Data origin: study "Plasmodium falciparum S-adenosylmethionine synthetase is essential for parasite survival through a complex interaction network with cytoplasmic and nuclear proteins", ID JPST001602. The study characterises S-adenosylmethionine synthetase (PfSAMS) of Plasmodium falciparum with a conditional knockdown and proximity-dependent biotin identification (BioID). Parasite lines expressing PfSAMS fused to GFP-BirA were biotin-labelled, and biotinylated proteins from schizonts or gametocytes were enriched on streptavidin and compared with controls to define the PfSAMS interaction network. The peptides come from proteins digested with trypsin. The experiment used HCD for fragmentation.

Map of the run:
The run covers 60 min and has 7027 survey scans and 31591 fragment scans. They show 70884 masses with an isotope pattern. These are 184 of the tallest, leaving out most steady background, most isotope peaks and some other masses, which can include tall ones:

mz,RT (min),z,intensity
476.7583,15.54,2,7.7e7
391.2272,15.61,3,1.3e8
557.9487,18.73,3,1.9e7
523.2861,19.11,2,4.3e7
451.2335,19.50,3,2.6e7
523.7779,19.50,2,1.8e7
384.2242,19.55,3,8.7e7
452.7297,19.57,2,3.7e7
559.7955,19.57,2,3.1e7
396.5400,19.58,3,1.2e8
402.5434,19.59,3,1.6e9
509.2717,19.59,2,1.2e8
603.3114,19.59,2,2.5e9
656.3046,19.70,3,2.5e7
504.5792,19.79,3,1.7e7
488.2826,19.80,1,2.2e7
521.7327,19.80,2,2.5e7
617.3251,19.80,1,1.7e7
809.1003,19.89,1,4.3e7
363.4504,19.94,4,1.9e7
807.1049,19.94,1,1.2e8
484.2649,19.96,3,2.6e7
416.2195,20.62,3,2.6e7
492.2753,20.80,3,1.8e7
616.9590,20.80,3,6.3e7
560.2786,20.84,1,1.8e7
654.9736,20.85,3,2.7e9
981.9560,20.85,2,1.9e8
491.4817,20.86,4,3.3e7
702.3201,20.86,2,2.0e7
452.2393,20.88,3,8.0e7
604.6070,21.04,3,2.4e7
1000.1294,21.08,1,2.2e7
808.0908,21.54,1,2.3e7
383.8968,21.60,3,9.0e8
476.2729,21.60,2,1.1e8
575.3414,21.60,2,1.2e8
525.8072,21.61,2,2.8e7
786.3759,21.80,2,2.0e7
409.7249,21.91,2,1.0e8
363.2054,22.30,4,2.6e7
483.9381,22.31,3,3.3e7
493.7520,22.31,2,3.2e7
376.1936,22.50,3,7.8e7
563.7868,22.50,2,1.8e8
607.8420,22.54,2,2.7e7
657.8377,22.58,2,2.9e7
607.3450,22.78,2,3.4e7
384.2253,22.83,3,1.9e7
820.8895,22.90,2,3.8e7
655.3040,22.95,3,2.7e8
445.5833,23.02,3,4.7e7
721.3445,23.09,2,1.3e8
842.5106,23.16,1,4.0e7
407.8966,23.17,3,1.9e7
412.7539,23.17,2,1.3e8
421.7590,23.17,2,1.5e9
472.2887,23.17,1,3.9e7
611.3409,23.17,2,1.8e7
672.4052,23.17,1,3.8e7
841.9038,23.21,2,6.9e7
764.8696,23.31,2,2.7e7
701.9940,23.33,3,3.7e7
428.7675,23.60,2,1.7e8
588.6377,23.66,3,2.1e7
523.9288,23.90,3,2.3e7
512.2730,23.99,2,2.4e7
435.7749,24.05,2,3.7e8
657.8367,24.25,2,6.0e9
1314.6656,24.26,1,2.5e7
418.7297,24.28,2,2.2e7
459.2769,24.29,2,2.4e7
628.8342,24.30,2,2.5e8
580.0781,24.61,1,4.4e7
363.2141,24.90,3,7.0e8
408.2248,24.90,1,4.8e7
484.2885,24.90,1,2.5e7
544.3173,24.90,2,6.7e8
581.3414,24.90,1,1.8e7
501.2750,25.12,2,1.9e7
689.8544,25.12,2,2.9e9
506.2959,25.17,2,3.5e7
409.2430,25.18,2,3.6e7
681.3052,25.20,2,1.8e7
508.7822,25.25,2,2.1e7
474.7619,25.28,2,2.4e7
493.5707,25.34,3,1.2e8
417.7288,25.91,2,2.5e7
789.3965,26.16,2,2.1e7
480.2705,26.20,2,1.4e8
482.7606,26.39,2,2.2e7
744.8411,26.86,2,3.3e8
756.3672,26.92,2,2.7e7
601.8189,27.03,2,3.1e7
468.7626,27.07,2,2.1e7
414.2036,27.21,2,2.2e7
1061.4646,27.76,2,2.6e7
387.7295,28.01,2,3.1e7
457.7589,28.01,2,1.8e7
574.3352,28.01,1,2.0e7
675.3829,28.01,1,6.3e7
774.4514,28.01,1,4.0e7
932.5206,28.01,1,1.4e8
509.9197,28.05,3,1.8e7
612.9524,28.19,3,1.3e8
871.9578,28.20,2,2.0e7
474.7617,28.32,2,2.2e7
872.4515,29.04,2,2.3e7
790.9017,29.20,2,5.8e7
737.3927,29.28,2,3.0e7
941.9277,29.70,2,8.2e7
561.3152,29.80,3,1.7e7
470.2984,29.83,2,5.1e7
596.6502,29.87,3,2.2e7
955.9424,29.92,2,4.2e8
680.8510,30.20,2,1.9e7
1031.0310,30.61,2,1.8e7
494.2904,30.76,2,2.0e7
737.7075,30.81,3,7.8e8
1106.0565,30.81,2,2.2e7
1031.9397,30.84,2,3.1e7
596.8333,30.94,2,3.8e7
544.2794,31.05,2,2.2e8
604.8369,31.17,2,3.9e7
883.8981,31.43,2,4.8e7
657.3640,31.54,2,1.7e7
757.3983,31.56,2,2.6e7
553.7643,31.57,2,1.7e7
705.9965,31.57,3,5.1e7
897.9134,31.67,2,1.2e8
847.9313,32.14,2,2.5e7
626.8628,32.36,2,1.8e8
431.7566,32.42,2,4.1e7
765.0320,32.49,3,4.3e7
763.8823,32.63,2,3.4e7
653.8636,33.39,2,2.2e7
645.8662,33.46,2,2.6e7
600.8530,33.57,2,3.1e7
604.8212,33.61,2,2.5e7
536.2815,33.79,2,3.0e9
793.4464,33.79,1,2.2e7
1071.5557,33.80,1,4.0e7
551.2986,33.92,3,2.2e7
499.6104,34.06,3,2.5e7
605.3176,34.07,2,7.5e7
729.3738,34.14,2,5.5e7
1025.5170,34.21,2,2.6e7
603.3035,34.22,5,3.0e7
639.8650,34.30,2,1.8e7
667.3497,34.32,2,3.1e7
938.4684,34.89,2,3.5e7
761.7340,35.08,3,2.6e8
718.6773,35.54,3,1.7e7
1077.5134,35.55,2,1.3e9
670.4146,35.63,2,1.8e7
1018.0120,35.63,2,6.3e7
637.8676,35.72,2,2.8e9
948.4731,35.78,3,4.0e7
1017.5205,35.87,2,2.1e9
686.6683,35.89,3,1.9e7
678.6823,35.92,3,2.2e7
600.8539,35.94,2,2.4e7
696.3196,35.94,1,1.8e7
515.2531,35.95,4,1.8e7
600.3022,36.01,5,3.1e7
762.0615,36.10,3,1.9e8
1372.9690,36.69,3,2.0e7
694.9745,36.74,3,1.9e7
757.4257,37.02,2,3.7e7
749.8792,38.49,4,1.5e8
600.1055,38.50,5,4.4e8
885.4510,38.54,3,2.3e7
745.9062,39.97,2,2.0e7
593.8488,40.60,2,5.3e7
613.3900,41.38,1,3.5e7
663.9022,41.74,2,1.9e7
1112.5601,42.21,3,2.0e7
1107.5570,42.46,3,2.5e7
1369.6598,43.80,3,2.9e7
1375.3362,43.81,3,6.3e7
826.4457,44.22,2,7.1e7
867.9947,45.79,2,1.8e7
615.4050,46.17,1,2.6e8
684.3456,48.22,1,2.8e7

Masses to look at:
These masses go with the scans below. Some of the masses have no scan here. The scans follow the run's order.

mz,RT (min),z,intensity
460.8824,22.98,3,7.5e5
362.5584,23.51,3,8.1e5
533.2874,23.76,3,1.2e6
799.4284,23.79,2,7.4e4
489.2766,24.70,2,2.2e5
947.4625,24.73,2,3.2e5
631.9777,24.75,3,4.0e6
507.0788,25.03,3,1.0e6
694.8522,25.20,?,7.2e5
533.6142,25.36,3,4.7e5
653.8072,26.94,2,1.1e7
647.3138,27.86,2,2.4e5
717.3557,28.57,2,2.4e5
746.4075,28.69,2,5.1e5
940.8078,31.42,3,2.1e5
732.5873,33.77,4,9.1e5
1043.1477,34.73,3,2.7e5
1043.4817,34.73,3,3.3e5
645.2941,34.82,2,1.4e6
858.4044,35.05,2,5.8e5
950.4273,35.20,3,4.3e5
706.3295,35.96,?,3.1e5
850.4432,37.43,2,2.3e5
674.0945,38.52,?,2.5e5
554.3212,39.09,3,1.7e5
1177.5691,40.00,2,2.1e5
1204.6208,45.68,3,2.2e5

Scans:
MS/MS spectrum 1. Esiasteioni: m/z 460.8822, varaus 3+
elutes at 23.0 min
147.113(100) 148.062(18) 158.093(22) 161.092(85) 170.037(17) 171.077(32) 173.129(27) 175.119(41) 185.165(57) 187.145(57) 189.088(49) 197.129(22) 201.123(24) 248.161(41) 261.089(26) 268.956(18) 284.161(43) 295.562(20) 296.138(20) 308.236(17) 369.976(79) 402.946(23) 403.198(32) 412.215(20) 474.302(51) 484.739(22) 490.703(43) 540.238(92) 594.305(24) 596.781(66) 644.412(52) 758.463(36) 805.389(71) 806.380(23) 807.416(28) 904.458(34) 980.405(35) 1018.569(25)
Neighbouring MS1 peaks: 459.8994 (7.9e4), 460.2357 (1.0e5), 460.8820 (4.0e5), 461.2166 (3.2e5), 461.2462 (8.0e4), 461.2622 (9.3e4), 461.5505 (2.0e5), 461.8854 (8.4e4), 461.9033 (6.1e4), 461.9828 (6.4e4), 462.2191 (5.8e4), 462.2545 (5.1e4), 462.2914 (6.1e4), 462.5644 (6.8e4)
Peptide candidates: none found

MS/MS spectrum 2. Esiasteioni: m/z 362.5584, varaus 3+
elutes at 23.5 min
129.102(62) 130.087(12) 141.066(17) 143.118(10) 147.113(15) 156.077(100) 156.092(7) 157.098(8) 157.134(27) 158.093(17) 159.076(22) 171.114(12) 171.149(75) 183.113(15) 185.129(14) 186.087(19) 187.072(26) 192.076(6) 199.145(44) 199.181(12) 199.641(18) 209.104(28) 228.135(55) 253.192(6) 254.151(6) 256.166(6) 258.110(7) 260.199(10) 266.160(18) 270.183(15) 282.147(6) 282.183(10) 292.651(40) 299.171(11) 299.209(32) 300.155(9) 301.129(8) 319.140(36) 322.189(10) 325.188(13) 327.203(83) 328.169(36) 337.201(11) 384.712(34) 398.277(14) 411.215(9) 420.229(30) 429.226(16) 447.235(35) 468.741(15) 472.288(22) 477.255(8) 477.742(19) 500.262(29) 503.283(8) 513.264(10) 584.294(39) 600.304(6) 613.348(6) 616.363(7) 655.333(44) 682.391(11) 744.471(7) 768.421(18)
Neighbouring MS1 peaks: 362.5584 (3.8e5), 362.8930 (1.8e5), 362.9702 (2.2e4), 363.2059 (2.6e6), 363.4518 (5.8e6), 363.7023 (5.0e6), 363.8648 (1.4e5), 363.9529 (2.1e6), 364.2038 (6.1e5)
Peptide candidates:
1) LLDKINEIK | highly likely
Ions assigned: 129.102 (y1-H2O+); 147.113 (y1+); 130.087 (y1-NH3+); 199.181 (a2+); 260.199 (y2+); 503.283 (y4+); 616.363 (y5+); 744.471 (y6+)
Likely also present: VVAGVANALAHKYH/4 at m/z 363.21, with 156.077 (y1+); 199.145 (b2+); 270.183 (b3+); 319.140 (y2+); 327.203 (b4+); 447.235 (y3+); 584.294 (y4+); 655.333 (y5+); 682.391 (b8+); 768.421 (y6+)

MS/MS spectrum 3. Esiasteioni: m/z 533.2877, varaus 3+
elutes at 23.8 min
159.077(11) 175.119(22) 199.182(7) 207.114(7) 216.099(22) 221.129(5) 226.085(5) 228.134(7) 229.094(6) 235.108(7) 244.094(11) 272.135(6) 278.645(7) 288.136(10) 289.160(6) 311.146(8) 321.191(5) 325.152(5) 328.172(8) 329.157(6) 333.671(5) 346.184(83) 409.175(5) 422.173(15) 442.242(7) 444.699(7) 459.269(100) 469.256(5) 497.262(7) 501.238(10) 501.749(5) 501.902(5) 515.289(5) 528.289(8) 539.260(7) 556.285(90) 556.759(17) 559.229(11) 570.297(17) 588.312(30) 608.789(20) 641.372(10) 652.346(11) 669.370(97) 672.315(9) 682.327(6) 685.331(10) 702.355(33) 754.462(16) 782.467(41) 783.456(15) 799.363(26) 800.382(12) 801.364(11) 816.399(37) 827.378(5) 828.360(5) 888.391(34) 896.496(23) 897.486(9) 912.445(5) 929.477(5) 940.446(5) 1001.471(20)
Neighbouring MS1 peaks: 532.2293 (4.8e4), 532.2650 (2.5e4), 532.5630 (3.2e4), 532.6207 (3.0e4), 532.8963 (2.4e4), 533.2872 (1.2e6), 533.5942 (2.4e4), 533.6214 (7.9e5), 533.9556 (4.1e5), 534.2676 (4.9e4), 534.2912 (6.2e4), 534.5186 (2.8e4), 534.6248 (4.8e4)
Peptide candidates:
1) NGRVEILNNELGNR | almost certain
Ions assigned: 459.269 (y4+); 669.370 (b6+); 556.285 (b5+); 346.184 (y3+); 816.399 (y7+); 702.355 (y6+); 588.312 (y5+); 896.496 (b8+); 216.099 (internal-NE-CO); 175.119 (y1+); 570.297 (b10++); 652.346 (b6-NH3+); 244.094 (internal-NE); 641.372 (a6+); 685.331 (y6-NH3+); 528.289 (a5+); 311.146 (b3-NH3+); 328.172 (b3+); 228.134 (internal-LN); 278.645 (b5++); 539.260 (b5-NH3+); 442.242 (y4-NH3+); 497.262 (b9-NH3++); 289.160 (y2+); 229.094 (internal-NN); 272.135 (y2-NH3+); 329.157 (y3-NH3+); 226.085 (internal-NE-H2O); 929.477 (y8+)

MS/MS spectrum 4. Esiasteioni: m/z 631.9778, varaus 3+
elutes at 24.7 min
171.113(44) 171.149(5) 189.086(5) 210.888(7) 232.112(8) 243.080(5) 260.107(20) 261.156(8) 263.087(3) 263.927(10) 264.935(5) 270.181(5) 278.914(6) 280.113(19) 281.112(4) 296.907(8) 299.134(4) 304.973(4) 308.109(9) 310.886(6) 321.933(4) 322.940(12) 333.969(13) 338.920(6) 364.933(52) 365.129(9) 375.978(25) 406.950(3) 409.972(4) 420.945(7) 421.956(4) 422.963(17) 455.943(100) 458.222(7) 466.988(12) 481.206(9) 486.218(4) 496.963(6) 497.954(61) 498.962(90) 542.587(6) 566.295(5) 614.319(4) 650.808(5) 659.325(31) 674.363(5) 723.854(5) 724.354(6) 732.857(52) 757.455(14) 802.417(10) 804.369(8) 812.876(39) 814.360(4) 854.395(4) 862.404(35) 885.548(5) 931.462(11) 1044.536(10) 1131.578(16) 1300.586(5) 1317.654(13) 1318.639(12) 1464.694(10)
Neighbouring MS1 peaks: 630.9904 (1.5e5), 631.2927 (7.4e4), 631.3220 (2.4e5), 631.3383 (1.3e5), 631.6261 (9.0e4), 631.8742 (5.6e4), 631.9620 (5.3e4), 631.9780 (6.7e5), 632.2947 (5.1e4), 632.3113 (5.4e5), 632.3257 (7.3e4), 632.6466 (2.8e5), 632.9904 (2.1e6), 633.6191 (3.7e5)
Peptide candidates:
1) AVVC(+57.02)FGESLEQREQNK | almost certain
Ions assigned: 732.857 (y12++); 171.113 (b2+); 812.876 (y13++); 862.404 (y14++); 659.325 (y11++); 1131.578 (y9+); 1317.654 (y11+); 931.462 (y7+); 802.417 (y6+); 1464.694 (y12+); 1044.536 (y8+); 365.129 (internal-C(+57.02)FG); 261.156 (y2+); 804.369 (y13-NH3++); 458.222 (internal-SLEQ); 724.354 (y12-NH3++); 650.808 (y11-NH3++); 566.295 (y9++); 270.181 (b3+); 674.363 (y5+); 723.854 (y12-H2O++)

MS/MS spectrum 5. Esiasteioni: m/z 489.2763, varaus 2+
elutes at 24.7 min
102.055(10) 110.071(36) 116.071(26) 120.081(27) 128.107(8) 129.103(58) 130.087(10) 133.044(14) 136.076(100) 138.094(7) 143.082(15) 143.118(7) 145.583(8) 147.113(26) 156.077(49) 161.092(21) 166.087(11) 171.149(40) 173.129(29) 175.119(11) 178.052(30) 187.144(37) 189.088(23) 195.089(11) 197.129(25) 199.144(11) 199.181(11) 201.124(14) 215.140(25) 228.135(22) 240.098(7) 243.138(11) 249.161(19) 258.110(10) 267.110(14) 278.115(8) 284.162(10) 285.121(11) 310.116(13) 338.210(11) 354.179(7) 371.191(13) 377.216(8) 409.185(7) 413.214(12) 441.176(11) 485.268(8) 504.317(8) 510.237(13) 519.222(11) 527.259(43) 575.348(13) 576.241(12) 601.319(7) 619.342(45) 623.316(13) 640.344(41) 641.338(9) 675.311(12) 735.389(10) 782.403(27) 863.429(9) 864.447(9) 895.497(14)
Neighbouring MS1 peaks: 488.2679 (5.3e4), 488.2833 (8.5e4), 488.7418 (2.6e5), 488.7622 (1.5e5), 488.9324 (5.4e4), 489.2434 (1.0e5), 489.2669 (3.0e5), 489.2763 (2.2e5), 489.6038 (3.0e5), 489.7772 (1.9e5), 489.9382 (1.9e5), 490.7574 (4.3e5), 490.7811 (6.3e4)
Peptide candidates:
1) (-17.03)-QLIINKEH | almost certain
Ions assigned: 156.077 (y1+); 527.259 (y4+); 640.344 (y5+); 110.071 (imm(H)); 197.129 (a2+); 267.110 (y2-H2O+); 623.316 (y5-NH3+); 510.237 (y4-NH3+); 413.214 (y3+); 285.121 (y2+); 338.210 (b3+); 102.055 (imm(E)); 377.216 (y6++)

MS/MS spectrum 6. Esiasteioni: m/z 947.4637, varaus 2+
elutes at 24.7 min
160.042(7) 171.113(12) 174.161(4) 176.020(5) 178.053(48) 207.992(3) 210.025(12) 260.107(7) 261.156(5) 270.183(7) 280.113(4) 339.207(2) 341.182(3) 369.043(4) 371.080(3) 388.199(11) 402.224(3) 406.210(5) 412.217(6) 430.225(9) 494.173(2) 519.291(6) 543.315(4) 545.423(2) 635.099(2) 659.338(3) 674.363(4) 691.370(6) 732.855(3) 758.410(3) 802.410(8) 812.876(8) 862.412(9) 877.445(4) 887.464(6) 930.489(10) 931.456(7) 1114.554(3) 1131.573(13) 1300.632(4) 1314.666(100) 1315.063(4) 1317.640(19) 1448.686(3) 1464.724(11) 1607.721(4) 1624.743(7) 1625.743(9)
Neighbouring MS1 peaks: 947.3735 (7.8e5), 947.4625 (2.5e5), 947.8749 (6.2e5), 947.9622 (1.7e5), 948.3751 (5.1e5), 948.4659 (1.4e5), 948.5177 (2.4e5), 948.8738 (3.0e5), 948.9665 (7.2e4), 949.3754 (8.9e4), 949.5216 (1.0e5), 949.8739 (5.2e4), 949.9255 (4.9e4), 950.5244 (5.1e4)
Same neutral mass as scan 4, at another charge and at about the same time. The peaks in common include that scan's y6+, y7+, y9+, y11+, y12+, y12++, y13++ and y14++.
Peptide candidates:
1) AVVC(+57.02)FGESLEQREQNK | almost certain
Ions assigned: 1317.640 (y11+); 1131.573 (y9+); 171.113 (b2+); 1464.724 (y12+); 862.412 (y14++); 1625.743 (y13+ iso1); 802.410 (y6+); 812.876 (y13++); 1624.743 (y13+); 931.456 (y7+); 270.183 (b3+); 261.156 (y2+); 1300.632 (y11-NH3+); 674.363 (y5+); 1607.721 (y13-NH3+); 732.855 (y12++); 1114.554 (y9-NH3+); 494.173 (internal-C(+57.02)FGE)

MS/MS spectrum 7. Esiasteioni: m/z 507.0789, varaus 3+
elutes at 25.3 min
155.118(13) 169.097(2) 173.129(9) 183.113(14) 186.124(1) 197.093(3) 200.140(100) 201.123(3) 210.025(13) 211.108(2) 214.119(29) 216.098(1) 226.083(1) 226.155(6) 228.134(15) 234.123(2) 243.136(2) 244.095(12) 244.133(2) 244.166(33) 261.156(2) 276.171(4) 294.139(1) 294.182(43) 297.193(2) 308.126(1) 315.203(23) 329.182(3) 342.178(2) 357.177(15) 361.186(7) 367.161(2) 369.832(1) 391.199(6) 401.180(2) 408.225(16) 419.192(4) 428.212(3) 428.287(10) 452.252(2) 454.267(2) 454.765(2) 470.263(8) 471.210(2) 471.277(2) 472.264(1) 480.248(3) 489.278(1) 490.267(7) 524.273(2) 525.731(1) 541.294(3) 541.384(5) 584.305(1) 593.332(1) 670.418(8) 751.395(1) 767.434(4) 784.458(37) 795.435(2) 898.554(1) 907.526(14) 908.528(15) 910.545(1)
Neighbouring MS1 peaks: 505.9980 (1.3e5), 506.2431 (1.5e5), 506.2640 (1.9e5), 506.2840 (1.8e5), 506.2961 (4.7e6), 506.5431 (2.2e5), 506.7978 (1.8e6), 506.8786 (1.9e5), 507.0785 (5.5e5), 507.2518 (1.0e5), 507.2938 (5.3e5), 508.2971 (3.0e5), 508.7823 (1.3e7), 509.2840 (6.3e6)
Peptide candidates: no reliable match

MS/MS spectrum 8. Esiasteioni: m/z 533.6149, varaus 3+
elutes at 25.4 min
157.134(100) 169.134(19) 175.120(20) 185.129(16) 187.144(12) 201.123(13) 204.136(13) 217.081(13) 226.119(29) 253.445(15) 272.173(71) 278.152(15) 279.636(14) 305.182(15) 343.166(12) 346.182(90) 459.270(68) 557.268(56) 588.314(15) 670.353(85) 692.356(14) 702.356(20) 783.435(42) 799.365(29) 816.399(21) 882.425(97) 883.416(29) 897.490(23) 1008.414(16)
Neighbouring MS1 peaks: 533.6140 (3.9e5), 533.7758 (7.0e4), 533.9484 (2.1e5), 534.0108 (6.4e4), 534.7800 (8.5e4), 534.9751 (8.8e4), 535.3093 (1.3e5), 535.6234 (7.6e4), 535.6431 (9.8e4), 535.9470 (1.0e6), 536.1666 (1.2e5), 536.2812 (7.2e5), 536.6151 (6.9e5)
Compared with scan 3, the neutral mass is about 0.98 Da heavier. Recurring here: scan 3's y1+, y3+, y4+, y5+, y6+ and y7+. Moved by the same mass: scan 3's b5+ to 557.268, b6+ to 670.353, b8+ to 897.490.
Peptide candidates:
1) N(+0.98)GRVEILNNELGNR | highly likely
Ions assigned: 346.182 (y3+); 670.353 (b6+); 459.270 (y4+); 557.268 (b5+); 783.435 (b7+); 799.365 (y7-NH3+); 897.490 (b8+); 816.399 (y7+); 702.356 (y6+); 175.120 (y1+); 588.314 (y5+); 343.166 (y6-NH3++)

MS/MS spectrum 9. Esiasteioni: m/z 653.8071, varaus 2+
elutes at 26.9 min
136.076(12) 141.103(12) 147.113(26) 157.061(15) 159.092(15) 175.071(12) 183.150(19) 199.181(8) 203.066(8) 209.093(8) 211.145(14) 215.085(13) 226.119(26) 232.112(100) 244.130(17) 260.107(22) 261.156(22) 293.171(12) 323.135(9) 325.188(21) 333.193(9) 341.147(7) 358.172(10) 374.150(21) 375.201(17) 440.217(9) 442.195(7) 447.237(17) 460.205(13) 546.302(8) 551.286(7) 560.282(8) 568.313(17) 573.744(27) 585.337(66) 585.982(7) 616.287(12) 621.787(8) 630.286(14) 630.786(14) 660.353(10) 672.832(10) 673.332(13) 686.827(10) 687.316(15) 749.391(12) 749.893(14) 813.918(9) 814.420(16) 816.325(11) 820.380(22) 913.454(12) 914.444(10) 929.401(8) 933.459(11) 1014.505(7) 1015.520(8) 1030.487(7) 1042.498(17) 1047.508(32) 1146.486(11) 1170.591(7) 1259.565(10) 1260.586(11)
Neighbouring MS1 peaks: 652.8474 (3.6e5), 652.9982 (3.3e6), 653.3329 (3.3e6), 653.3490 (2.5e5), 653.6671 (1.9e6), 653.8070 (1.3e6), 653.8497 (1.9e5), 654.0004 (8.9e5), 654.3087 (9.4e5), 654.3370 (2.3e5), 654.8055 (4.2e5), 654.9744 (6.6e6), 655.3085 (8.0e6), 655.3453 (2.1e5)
Peptide candidates:
1) C(+57.02)VNLC(+57.02)NVNWK | almost certain
Ions assigned: 232.112 (a2+); 1047.508 (y8+); 147.113 (y1+); 260.107 (b2+); 820.380 (y6+); 374.150 (b3+); 447.237 (y3+); 159.092 (imm(W)); 933.459 (y7+); 660.353 (y5+); 333.193 (y2+); 546.302 (y4+); 1030.487 (y8-NH3+)
Likely also present: SDKEWNRDDLLPLNNK/3 at m/z 653.00, with 203.066 (b2+); 261.156 (y2+); 375.201 (y3+); 460.205 (b4+); 585.337 (y5+); 1146.486 (b9+); 1259.565 (b10+)

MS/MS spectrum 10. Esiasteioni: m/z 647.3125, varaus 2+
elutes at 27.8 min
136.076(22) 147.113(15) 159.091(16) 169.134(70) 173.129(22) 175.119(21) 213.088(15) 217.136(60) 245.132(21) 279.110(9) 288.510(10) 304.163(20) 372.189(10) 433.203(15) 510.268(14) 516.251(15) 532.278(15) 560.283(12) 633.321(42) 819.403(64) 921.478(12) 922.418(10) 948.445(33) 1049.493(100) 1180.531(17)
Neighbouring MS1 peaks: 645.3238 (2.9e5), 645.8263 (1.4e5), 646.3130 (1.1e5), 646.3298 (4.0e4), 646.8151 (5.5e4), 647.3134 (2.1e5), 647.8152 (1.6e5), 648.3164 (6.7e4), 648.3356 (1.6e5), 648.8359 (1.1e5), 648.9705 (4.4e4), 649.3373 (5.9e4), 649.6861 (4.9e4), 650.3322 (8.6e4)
Peptide candidates:
1) LMTEWTVEER | almost certain
Ions assigned: 1049.493 (y8+); 819.403 (y6+); 217.136 (a2+); 633.321 (y5+); 948.445 (y7+); 245.132 (b2+); 175.119 (y1+); 304.163 (y2+); 1180.531 (y9+); 159.091 (imm(W)); 532.278 (y4+); 516.251 (y8-H2O++); 433.203 (y3+)

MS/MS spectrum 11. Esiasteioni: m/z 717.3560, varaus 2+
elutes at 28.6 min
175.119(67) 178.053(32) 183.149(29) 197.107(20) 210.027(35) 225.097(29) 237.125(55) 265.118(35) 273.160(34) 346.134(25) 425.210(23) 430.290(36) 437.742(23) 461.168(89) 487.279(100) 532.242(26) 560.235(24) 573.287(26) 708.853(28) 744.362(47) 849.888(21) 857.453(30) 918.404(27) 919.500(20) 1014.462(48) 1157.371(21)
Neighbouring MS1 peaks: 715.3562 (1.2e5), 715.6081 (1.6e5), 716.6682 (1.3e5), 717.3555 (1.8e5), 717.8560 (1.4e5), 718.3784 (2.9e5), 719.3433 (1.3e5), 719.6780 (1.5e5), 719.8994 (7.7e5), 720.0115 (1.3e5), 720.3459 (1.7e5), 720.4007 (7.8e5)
Peptide candidates:
1) (-17.03)-QAYDVLTDDVRR | highly likely
Ions assigned: 487.279 (y8++); 461.168 (b4+); 175.119 (y1+); 744.362 (y6-NH3+); 430.290 (y3+); 857.453 (y7-NH3+); 532.242 (a5+); 560.235 (b5+); 437.742 (y7++)

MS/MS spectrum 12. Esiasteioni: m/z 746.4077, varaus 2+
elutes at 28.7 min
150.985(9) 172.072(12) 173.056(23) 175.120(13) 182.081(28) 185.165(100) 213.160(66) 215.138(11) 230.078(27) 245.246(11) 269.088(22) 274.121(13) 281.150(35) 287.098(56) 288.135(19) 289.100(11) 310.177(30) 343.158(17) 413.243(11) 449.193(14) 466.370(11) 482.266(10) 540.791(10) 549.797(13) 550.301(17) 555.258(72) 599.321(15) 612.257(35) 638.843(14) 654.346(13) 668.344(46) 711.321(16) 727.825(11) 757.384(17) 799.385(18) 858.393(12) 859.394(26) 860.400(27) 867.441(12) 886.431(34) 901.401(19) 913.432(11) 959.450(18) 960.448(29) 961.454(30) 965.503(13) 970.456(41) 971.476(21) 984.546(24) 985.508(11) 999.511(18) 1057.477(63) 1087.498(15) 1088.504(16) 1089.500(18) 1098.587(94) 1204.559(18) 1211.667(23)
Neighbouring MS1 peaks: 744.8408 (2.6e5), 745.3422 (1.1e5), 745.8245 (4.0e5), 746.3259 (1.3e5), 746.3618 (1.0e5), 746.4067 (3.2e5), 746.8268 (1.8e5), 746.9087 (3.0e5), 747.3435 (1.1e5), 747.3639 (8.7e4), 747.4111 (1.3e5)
Peptide candidates:
1) LVEASLKENNIVY | almost certain
Ions assigned: 185.165 (a2+); 1098.587 (b10+); 213.160 (b2+); 281.150 (y2+); 182.081 (y1+); 984.546 (b9+); 1211.667 (b11+); 550.301 (b10++ iso1); 549.797 (b10++); 413.243 (b4+); 482.266 (b5-H2O+); 540.791 (b10-H2O++)
Likely also present: DGNFSGNMIGGMYK/2 at m/z 745.82, with 173.056 (b2+); 287.098 (b3+); 310.177 (y2+); 555.258 (y5+); 668.344 (y6+); 799.385 (y7+); 913.432 (y8+); 970.456 (y9+); 1204.559 (y11+)

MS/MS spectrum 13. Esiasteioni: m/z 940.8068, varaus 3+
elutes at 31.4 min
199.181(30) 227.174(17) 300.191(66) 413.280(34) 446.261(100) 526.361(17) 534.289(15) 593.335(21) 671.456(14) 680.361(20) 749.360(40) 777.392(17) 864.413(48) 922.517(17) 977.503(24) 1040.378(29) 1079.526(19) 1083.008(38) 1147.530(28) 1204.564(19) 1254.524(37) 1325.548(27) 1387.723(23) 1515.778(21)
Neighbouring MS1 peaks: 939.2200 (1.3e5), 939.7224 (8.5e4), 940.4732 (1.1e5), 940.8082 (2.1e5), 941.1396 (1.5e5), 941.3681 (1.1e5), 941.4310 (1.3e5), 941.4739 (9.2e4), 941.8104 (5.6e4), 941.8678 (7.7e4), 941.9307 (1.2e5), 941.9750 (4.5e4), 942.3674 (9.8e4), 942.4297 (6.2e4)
Peptide candidates:
1) SVILLEGDENYAQEQENLEKQELK via the M+1 peak | highly likely
Ions assigned: 300.191 (b3+); 1083.008 (y18++); 413.280 (b4+); 1147.530 (y19++); 1387.723 (y11+); 1515.778 (y12+); 526.361 (b5+)

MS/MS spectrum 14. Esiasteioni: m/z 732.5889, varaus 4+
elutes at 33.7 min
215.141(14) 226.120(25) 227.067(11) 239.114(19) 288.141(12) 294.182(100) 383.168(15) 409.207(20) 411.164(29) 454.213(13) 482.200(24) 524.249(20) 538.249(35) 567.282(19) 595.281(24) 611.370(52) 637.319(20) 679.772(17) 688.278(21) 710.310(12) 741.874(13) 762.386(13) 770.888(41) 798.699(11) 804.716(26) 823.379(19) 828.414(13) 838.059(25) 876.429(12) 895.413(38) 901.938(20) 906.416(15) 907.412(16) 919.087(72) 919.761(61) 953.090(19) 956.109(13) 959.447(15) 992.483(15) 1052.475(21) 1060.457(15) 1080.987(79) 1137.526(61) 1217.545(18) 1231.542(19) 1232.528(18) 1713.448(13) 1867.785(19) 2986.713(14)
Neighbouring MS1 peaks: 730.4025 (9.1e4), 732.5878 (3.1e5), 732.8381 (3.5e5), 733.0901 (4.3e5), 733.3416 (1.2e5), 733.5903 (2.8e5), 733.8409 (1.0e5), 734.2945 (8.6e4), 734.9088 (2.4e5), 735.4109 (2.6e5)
Peptide candidates:
1) ATAGDTHLGGEDFDNRLVNFC(+57.02)VEDFK | almost certain
Ions assigned: 294.182 (y2+); 1080.987 (y18++); 919.087 (y24+++); 1137.526 (y19++); 770.888 (y12++); 895.413 (y23+++); 538.249 (y4+); 411.164 (internal-GDTH); 838.059 (y21+++); 226.120 (b3-H2O+); 1052.475 (y17++); 409.207 (y3+); 901.938 (y14++); 637.319 (y5+); 239.114 (internal-TH); 959.447 (y15++)

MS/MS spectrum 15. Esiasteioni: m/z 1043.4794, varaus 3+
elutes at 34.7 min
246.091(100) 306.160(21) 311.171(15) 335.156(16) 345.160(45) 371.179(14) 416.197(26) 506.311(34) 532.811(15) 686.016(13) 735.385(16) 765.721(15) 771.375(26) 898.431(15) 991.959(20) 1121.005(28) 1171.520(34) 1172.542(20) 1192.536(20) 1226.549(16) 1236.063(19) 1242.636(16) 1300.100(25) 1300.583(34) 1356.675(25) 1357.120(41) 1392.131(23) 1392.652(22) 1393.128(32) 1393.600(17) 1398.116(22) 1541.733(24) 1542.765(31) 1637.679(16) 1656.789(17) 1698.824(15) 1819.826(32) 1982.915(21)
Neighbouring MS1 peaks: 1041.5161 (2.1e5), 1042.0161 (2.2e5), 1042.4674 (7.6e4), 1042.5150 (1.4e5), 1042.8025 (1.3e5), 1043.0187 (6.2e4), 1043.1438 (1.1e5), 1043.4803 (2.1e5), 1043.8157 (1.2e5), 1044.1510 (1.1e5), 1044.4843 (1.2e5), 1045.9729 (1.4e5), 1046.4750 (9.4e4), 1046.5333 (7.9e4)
Peptide candidates:
1) MNVALEQ(+0.98)TEEYYDGELTDKYNDAFIR | more likely than not
2) MNVALEQTEEYYDGELTDKYNDAFIR via the M+1 peak | less likely
Deamidation and a 13C precursor both add about 1 Da.
Ions assigned (first sequence): 246.091 (b2+); 345.160 (b3+); 1357.120 (y22++); 1300.583 (y21++); 506.311 (y4+); 1171.520 (y19++); 1819.826 (y15+); 1121.005 (y18++); 771.375 (y13++); 416.197 (b4+); 1541.733 (y13+); 1392.652 (y23++); 1982.915 (y16+); 991.959 (y16++); 1236.063 (y20++); 1656.789 (y14+); 735.385 (y6+); 898.431 (y7+); 311.171 (y5++)

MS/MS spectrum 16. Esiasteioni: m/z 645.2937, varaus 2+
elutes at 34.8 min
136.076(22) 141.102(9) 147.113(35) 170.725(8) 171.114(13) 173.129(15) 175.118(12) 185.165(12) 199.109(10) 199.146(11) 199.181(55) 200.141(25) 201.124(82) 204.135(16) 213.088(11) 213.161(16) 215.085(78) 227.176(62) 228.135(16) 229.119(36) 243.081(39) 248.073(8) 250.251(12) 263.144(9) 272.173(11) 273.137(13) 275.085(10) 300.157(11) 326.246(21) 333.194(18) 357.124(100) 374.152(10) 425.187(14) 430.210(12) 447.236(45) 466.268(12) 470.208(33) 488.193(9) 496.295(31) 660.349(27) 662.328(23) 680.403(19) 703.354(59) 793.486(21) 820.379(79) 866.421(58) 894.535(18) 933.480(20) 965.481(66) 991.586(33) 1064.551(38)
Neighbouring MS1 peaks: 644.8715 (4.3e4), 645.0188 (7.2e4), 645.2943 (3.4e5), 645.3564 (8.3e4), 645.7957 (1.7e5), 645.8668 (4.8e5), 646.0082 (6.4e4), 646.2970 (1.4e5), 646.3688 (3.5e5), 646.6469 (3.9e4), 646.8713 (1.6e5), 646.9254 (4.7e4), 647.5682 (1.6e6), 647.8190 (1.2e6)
Compared with scan 9, the neutral mass is about 17.03 Da lighter. The peaks in common include that scan's y1+, y2+, y3+, y5+ and y6+. Shifted by that mass: that scan's b2+ to 243.081, b3+ to 357.124.
Peptide candidates:
1) C(+39.99)VNLC(+57.02)NVNWK | more likely than not
Ions assigned: 357.124 (b3+); 820.379 (y6+); 215.085 (a2+); 447.236 (y3+); 243.081 (b2+); 147.113 (y1+); 470.208 (b4+); 660.349 (y5+); 333.194 (y2+); 430.210 (y3-NH3+); 374.152 (internal-C(+57.02)NV); 488.193 (internal-C(+57.02)NVN)

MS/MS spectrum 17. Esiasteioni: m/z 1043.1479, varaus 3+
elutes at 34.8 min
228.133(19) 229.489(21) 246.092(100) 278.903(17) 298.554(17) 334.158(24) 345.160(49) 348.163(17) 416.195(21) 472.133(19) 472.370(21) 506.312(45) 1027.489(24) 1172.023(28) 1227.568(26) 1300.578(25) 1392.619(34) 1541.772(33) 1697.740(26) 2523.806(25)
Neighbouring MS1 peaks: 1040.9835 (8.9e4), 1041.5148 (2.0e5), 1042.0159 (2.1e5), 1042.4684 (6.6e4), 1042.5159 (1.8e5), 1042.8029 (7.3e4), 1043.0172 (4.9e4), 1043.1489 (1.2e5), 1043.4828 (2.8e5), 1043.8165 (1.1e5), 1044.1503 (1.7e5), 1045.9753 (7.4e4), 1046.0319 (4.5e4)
Peptide candidates:
1) MNVALEQTEEYYDGELTDKYNDAFIR | about even
Ions assigned: 246.092 (b2+); 345.160 (b3+); 506.312 (y4+); 1541.772 (y13+); 416.195 (b4+)

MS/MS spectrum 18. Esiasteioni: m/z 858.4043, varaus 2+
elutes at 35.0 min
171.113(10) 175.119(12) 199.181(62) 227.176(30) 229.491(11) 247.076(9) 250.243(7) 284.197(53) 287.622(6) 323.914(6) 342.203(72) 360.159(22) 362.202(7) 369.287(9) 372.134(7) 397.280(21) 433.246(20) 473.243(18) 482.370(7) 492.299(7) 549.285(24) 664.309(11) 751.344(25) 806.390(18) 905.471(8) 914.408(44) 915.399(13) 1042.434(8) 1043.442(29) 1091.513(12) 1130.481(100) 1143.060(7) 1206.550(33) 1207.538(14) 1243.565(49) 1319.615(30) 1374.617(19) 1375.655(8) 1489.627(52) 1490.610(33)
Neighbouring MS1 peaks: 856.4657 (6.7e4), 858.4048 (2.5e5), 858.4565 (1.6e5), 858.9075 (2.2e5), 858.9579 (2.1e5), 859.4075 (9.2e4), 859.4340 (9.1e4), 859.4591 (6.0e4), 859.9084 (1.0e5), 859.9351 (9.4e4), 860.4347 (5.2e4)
Peptide candidates:
1) IIDMLSEYSDITC(+57.02)R | almost certain
Ions assigned: 1130.481 (y9+); 342.203 (b3+); 199.181 (a2+); 1489.627 (y12+); 1243.565 (y10+); 914.408 (y7+); 227.176 (b2+); 1043.442 (y8+); 751.344 (y6+); 549.285 (y4+); 360.159 (internal-IDM); 1374.617 (y11+); 473.243 (b4+); 175.119 (y1+); 664.309 (y5+); 247.076 (internal-DM)
Likely also present: GIILLDADVC(+57.02)NVANTK/2 at m/z 858.46, with 171.113 (b2+); 284.197 (b3+); 362.202 (y3+); 397.280 (b4+); 806.390 (y7+); 1091.513 (y10+); 1206.550 (y11+)

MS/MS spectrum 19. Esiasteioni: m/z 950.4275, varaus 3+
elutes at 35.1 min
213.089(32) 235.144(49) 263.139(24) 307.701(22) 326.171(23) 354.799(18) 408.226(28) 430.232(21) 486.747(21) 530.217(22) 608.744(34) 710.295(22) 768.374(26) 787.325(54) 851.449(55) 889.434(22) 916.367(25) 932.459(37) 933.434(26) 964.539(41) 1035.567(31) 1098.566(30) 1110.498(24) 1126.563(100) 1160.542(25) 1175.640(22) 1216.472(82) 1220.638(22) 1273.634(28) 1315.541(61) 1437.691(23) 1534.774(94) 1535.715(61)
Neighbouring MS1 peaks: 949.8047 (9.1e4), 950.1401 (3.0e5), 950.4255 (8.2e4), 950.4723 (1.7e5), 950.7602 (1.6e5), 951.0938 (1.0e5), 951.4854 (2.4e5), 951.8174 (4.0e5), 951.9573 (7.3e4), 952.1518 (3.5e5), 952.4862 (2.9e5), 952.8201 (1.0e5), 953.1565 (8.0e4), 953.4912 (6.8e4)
Peptide candidates:
1) REEDEQEANDVPDLVENFEEVSKE | highly likely
Ions assigned: 1216.472 (b10+); 1315.541 (b11+); 787.325 (b6+); 608.744 (b10++); 1160.542 (y20++); 916.367 (b7+); 1110.498 (y9+); 1437.691 (y12+); 326.171 (internal-PDL); 530.217 (b4+)

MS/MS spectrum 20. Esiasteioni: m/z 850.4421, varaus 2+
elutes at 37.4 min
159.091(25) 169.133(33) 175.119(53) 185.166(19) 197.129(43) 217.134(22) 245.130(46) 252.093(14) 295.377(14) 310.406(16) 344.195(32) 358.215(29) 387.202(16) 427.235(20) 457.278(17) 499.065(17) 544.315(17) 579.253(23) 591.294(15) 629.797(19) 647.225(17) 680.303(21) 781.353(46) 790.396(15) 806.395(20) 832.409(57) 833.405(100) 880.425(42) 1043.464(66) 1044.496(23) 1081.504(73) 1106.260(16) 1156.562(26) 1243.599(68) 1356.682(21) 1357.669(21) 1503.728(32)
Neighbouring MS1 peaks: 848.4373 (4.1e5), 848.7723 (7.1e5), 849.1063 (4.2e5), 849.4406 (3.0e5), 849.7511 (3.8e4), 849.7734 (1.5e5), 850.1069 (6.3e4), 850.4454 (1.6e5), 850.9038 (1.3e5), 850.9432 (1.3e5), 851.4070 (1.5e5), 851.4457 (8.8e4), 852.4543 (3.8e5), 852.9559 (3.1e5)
Peptide candidates:
1) VPFLSLYVTTC(+57.02)GNTK | almost certain
Ions assigned: 1243.599 (y11+); 1043.464 (y9+); 245.130 (internal-PF); 781.353 (y7+); 197.129 (b2+); 880.425 (y8+); 169.133 (a2+); 344.195 (b3+); 1503.728 (y13+); 358.215 (internal-PFL); 1156.562 (y10+); 579.253 (y5+); 217.134 (internal-PF-CO); 1356.682 (y12+); 680.303 (y6+); 544.315 (b5+); 457.278 (b4+)

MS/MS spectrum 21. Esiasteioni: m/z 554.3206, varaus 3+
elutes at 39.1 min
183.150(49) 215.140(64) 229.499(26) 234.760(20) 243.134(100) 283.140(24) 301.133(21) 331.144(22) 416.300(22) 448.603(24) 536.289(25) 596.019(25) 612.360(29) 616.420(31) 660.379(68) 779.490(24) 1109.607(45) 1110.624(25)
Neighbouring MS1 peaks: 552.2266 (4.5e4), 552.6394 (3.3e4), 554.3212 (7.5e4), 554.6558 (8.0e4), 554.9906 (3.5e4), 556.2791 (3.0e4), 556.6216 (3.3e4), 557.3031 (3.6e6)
Peptide candidates:
1) IEVPLGC(+57.02)LYTVLKR | highly likely
Ions assigned: 243.134 (b2+); 660.379 (y11++); 215.140 (a2+); 1109.607 (y9+); 616.420 (y5+); 779.490 (y6+); 416.300 (y3+); 331.144 (internal-LGC(+57.02))

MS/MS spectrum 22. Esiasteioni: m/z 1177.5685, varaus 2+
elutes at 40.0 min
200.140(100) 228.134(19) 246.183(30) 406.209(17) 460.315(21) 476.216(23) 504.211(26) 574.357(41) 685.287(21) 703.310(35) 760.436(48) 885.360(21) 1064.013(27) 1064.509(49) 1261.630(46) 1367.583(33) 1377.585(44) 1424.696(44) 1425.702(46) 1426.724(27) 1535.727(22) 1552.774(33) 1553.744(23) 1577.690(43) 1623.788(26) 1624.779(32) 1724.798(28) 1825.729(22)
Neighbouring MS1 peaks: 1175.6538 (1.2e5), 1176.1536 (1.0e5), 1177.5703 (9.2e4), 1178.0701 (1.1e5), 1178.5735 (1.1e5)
Peptide candidates:
1) NIPSDGFAQYC(+57.02)NNIWNTIVK | almost certain
Ions assigned: 200.140 (a2+); 1064.509 (y18++ iso1); 760.436 (y6+); 1261.630 (y10+); 1425.702 (y11+ iso1); 1424.696 (y11+); 1577.690 (b14-NH3+); 574.357 (y5+); 1552.774 (y12+); 1367.583 (b12+); 1624.779 (y13+ iso1); 246.183 (y2+); 1064.013 (y18++); 1623.788 (y13+); 504.211 (internal-PSDGF); 1535.727 (y12-NH3+); 460.315 (y4+); 228.134 (b2+)

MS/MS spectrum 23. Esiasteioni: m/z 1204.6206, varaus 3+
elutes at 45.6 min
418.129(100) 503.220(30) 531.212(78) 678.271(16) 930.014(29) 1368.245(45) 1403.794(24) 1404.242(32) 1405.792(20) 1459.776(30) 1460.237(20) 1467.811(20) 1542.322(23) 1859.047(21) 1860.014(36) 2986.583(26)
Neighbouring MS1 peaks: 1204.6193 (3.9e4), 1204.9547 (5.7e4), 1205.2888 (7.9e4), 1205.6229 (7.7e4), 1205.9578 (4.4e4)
Peptide candidates:
1) (+42.01)-MEDLFQASVNYVNSLPNNKPLSVETKLDLYK | about even
Ions assigned: 418.129 (b3+); 531.212 (b4+); 1368.245 (y24++); 503.220 (a4+); 930.014 (y16++); 1859.047 (y16+); 1405.792 (y12+); 1467.811 (y26++); 678.271 (b5+)

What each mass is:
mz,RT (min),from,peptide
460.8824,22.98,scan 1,unknown
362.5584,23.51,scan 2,LLDKINEIK
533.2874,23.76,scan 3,NGRVEILNNELGNR
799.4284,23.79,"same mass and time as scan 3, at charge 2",NGRVEILNNELGNR
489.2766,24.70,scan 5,(-17.03)-QLIINKEH
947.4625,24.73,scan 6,AVVC(+57.02)FGESLEQREQNK
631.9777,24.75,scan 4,AVVC(+57.02)FGESLEQREQNK
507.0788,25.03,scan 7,unknown
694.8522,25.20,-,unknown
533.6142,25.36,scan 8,N(+0.98)GRVEILNNELGNR
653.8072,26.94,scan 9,C(+57.02)VNLC(+57.02)NVNWK
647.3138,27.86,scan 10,LMTEWTVEER
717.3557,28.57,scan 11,(-17.03)-QAYDVLTDDVRR
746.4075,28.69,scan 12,LVEASLKENNIVY
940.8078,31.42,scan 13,SVILLEGDENYAQEQENLEKQELK via the M+1 peak
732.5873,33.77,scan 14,ATAGDTHLGGEDFDNRLVNFC(+57.02)VEDFK
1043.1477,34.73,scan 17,MNVALEQTEEYYDGELTDKYNDAFIR (uncertain)
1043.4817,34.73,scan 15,MNVALEQ(+0.98)TEEYYDGELTDKYNDAFIR (uncertain)
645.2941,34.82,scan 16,C(+39.99)VNLC(+57.02)NVNWK (uncertain)
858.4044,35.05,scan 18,IIDMLSEYSDITC(+57.02)R
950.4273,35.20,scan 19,REEDEQEANDVPDLVENFEEVSKE
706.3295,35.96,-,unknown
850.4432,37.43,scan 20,VPFLSLYVTTC(+57.02)GNTK
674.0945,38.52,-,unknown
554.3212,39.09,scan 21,IEVPLGC(+57.02)LYTVLKR
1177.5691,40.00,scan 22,NIPSDGFAQYC(+57.02)NNIWNTIVK
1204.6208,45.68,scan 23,(+42.01)-MEDLFQASVNYVNSLPNNKPLSVETKLDLYK (uncertain)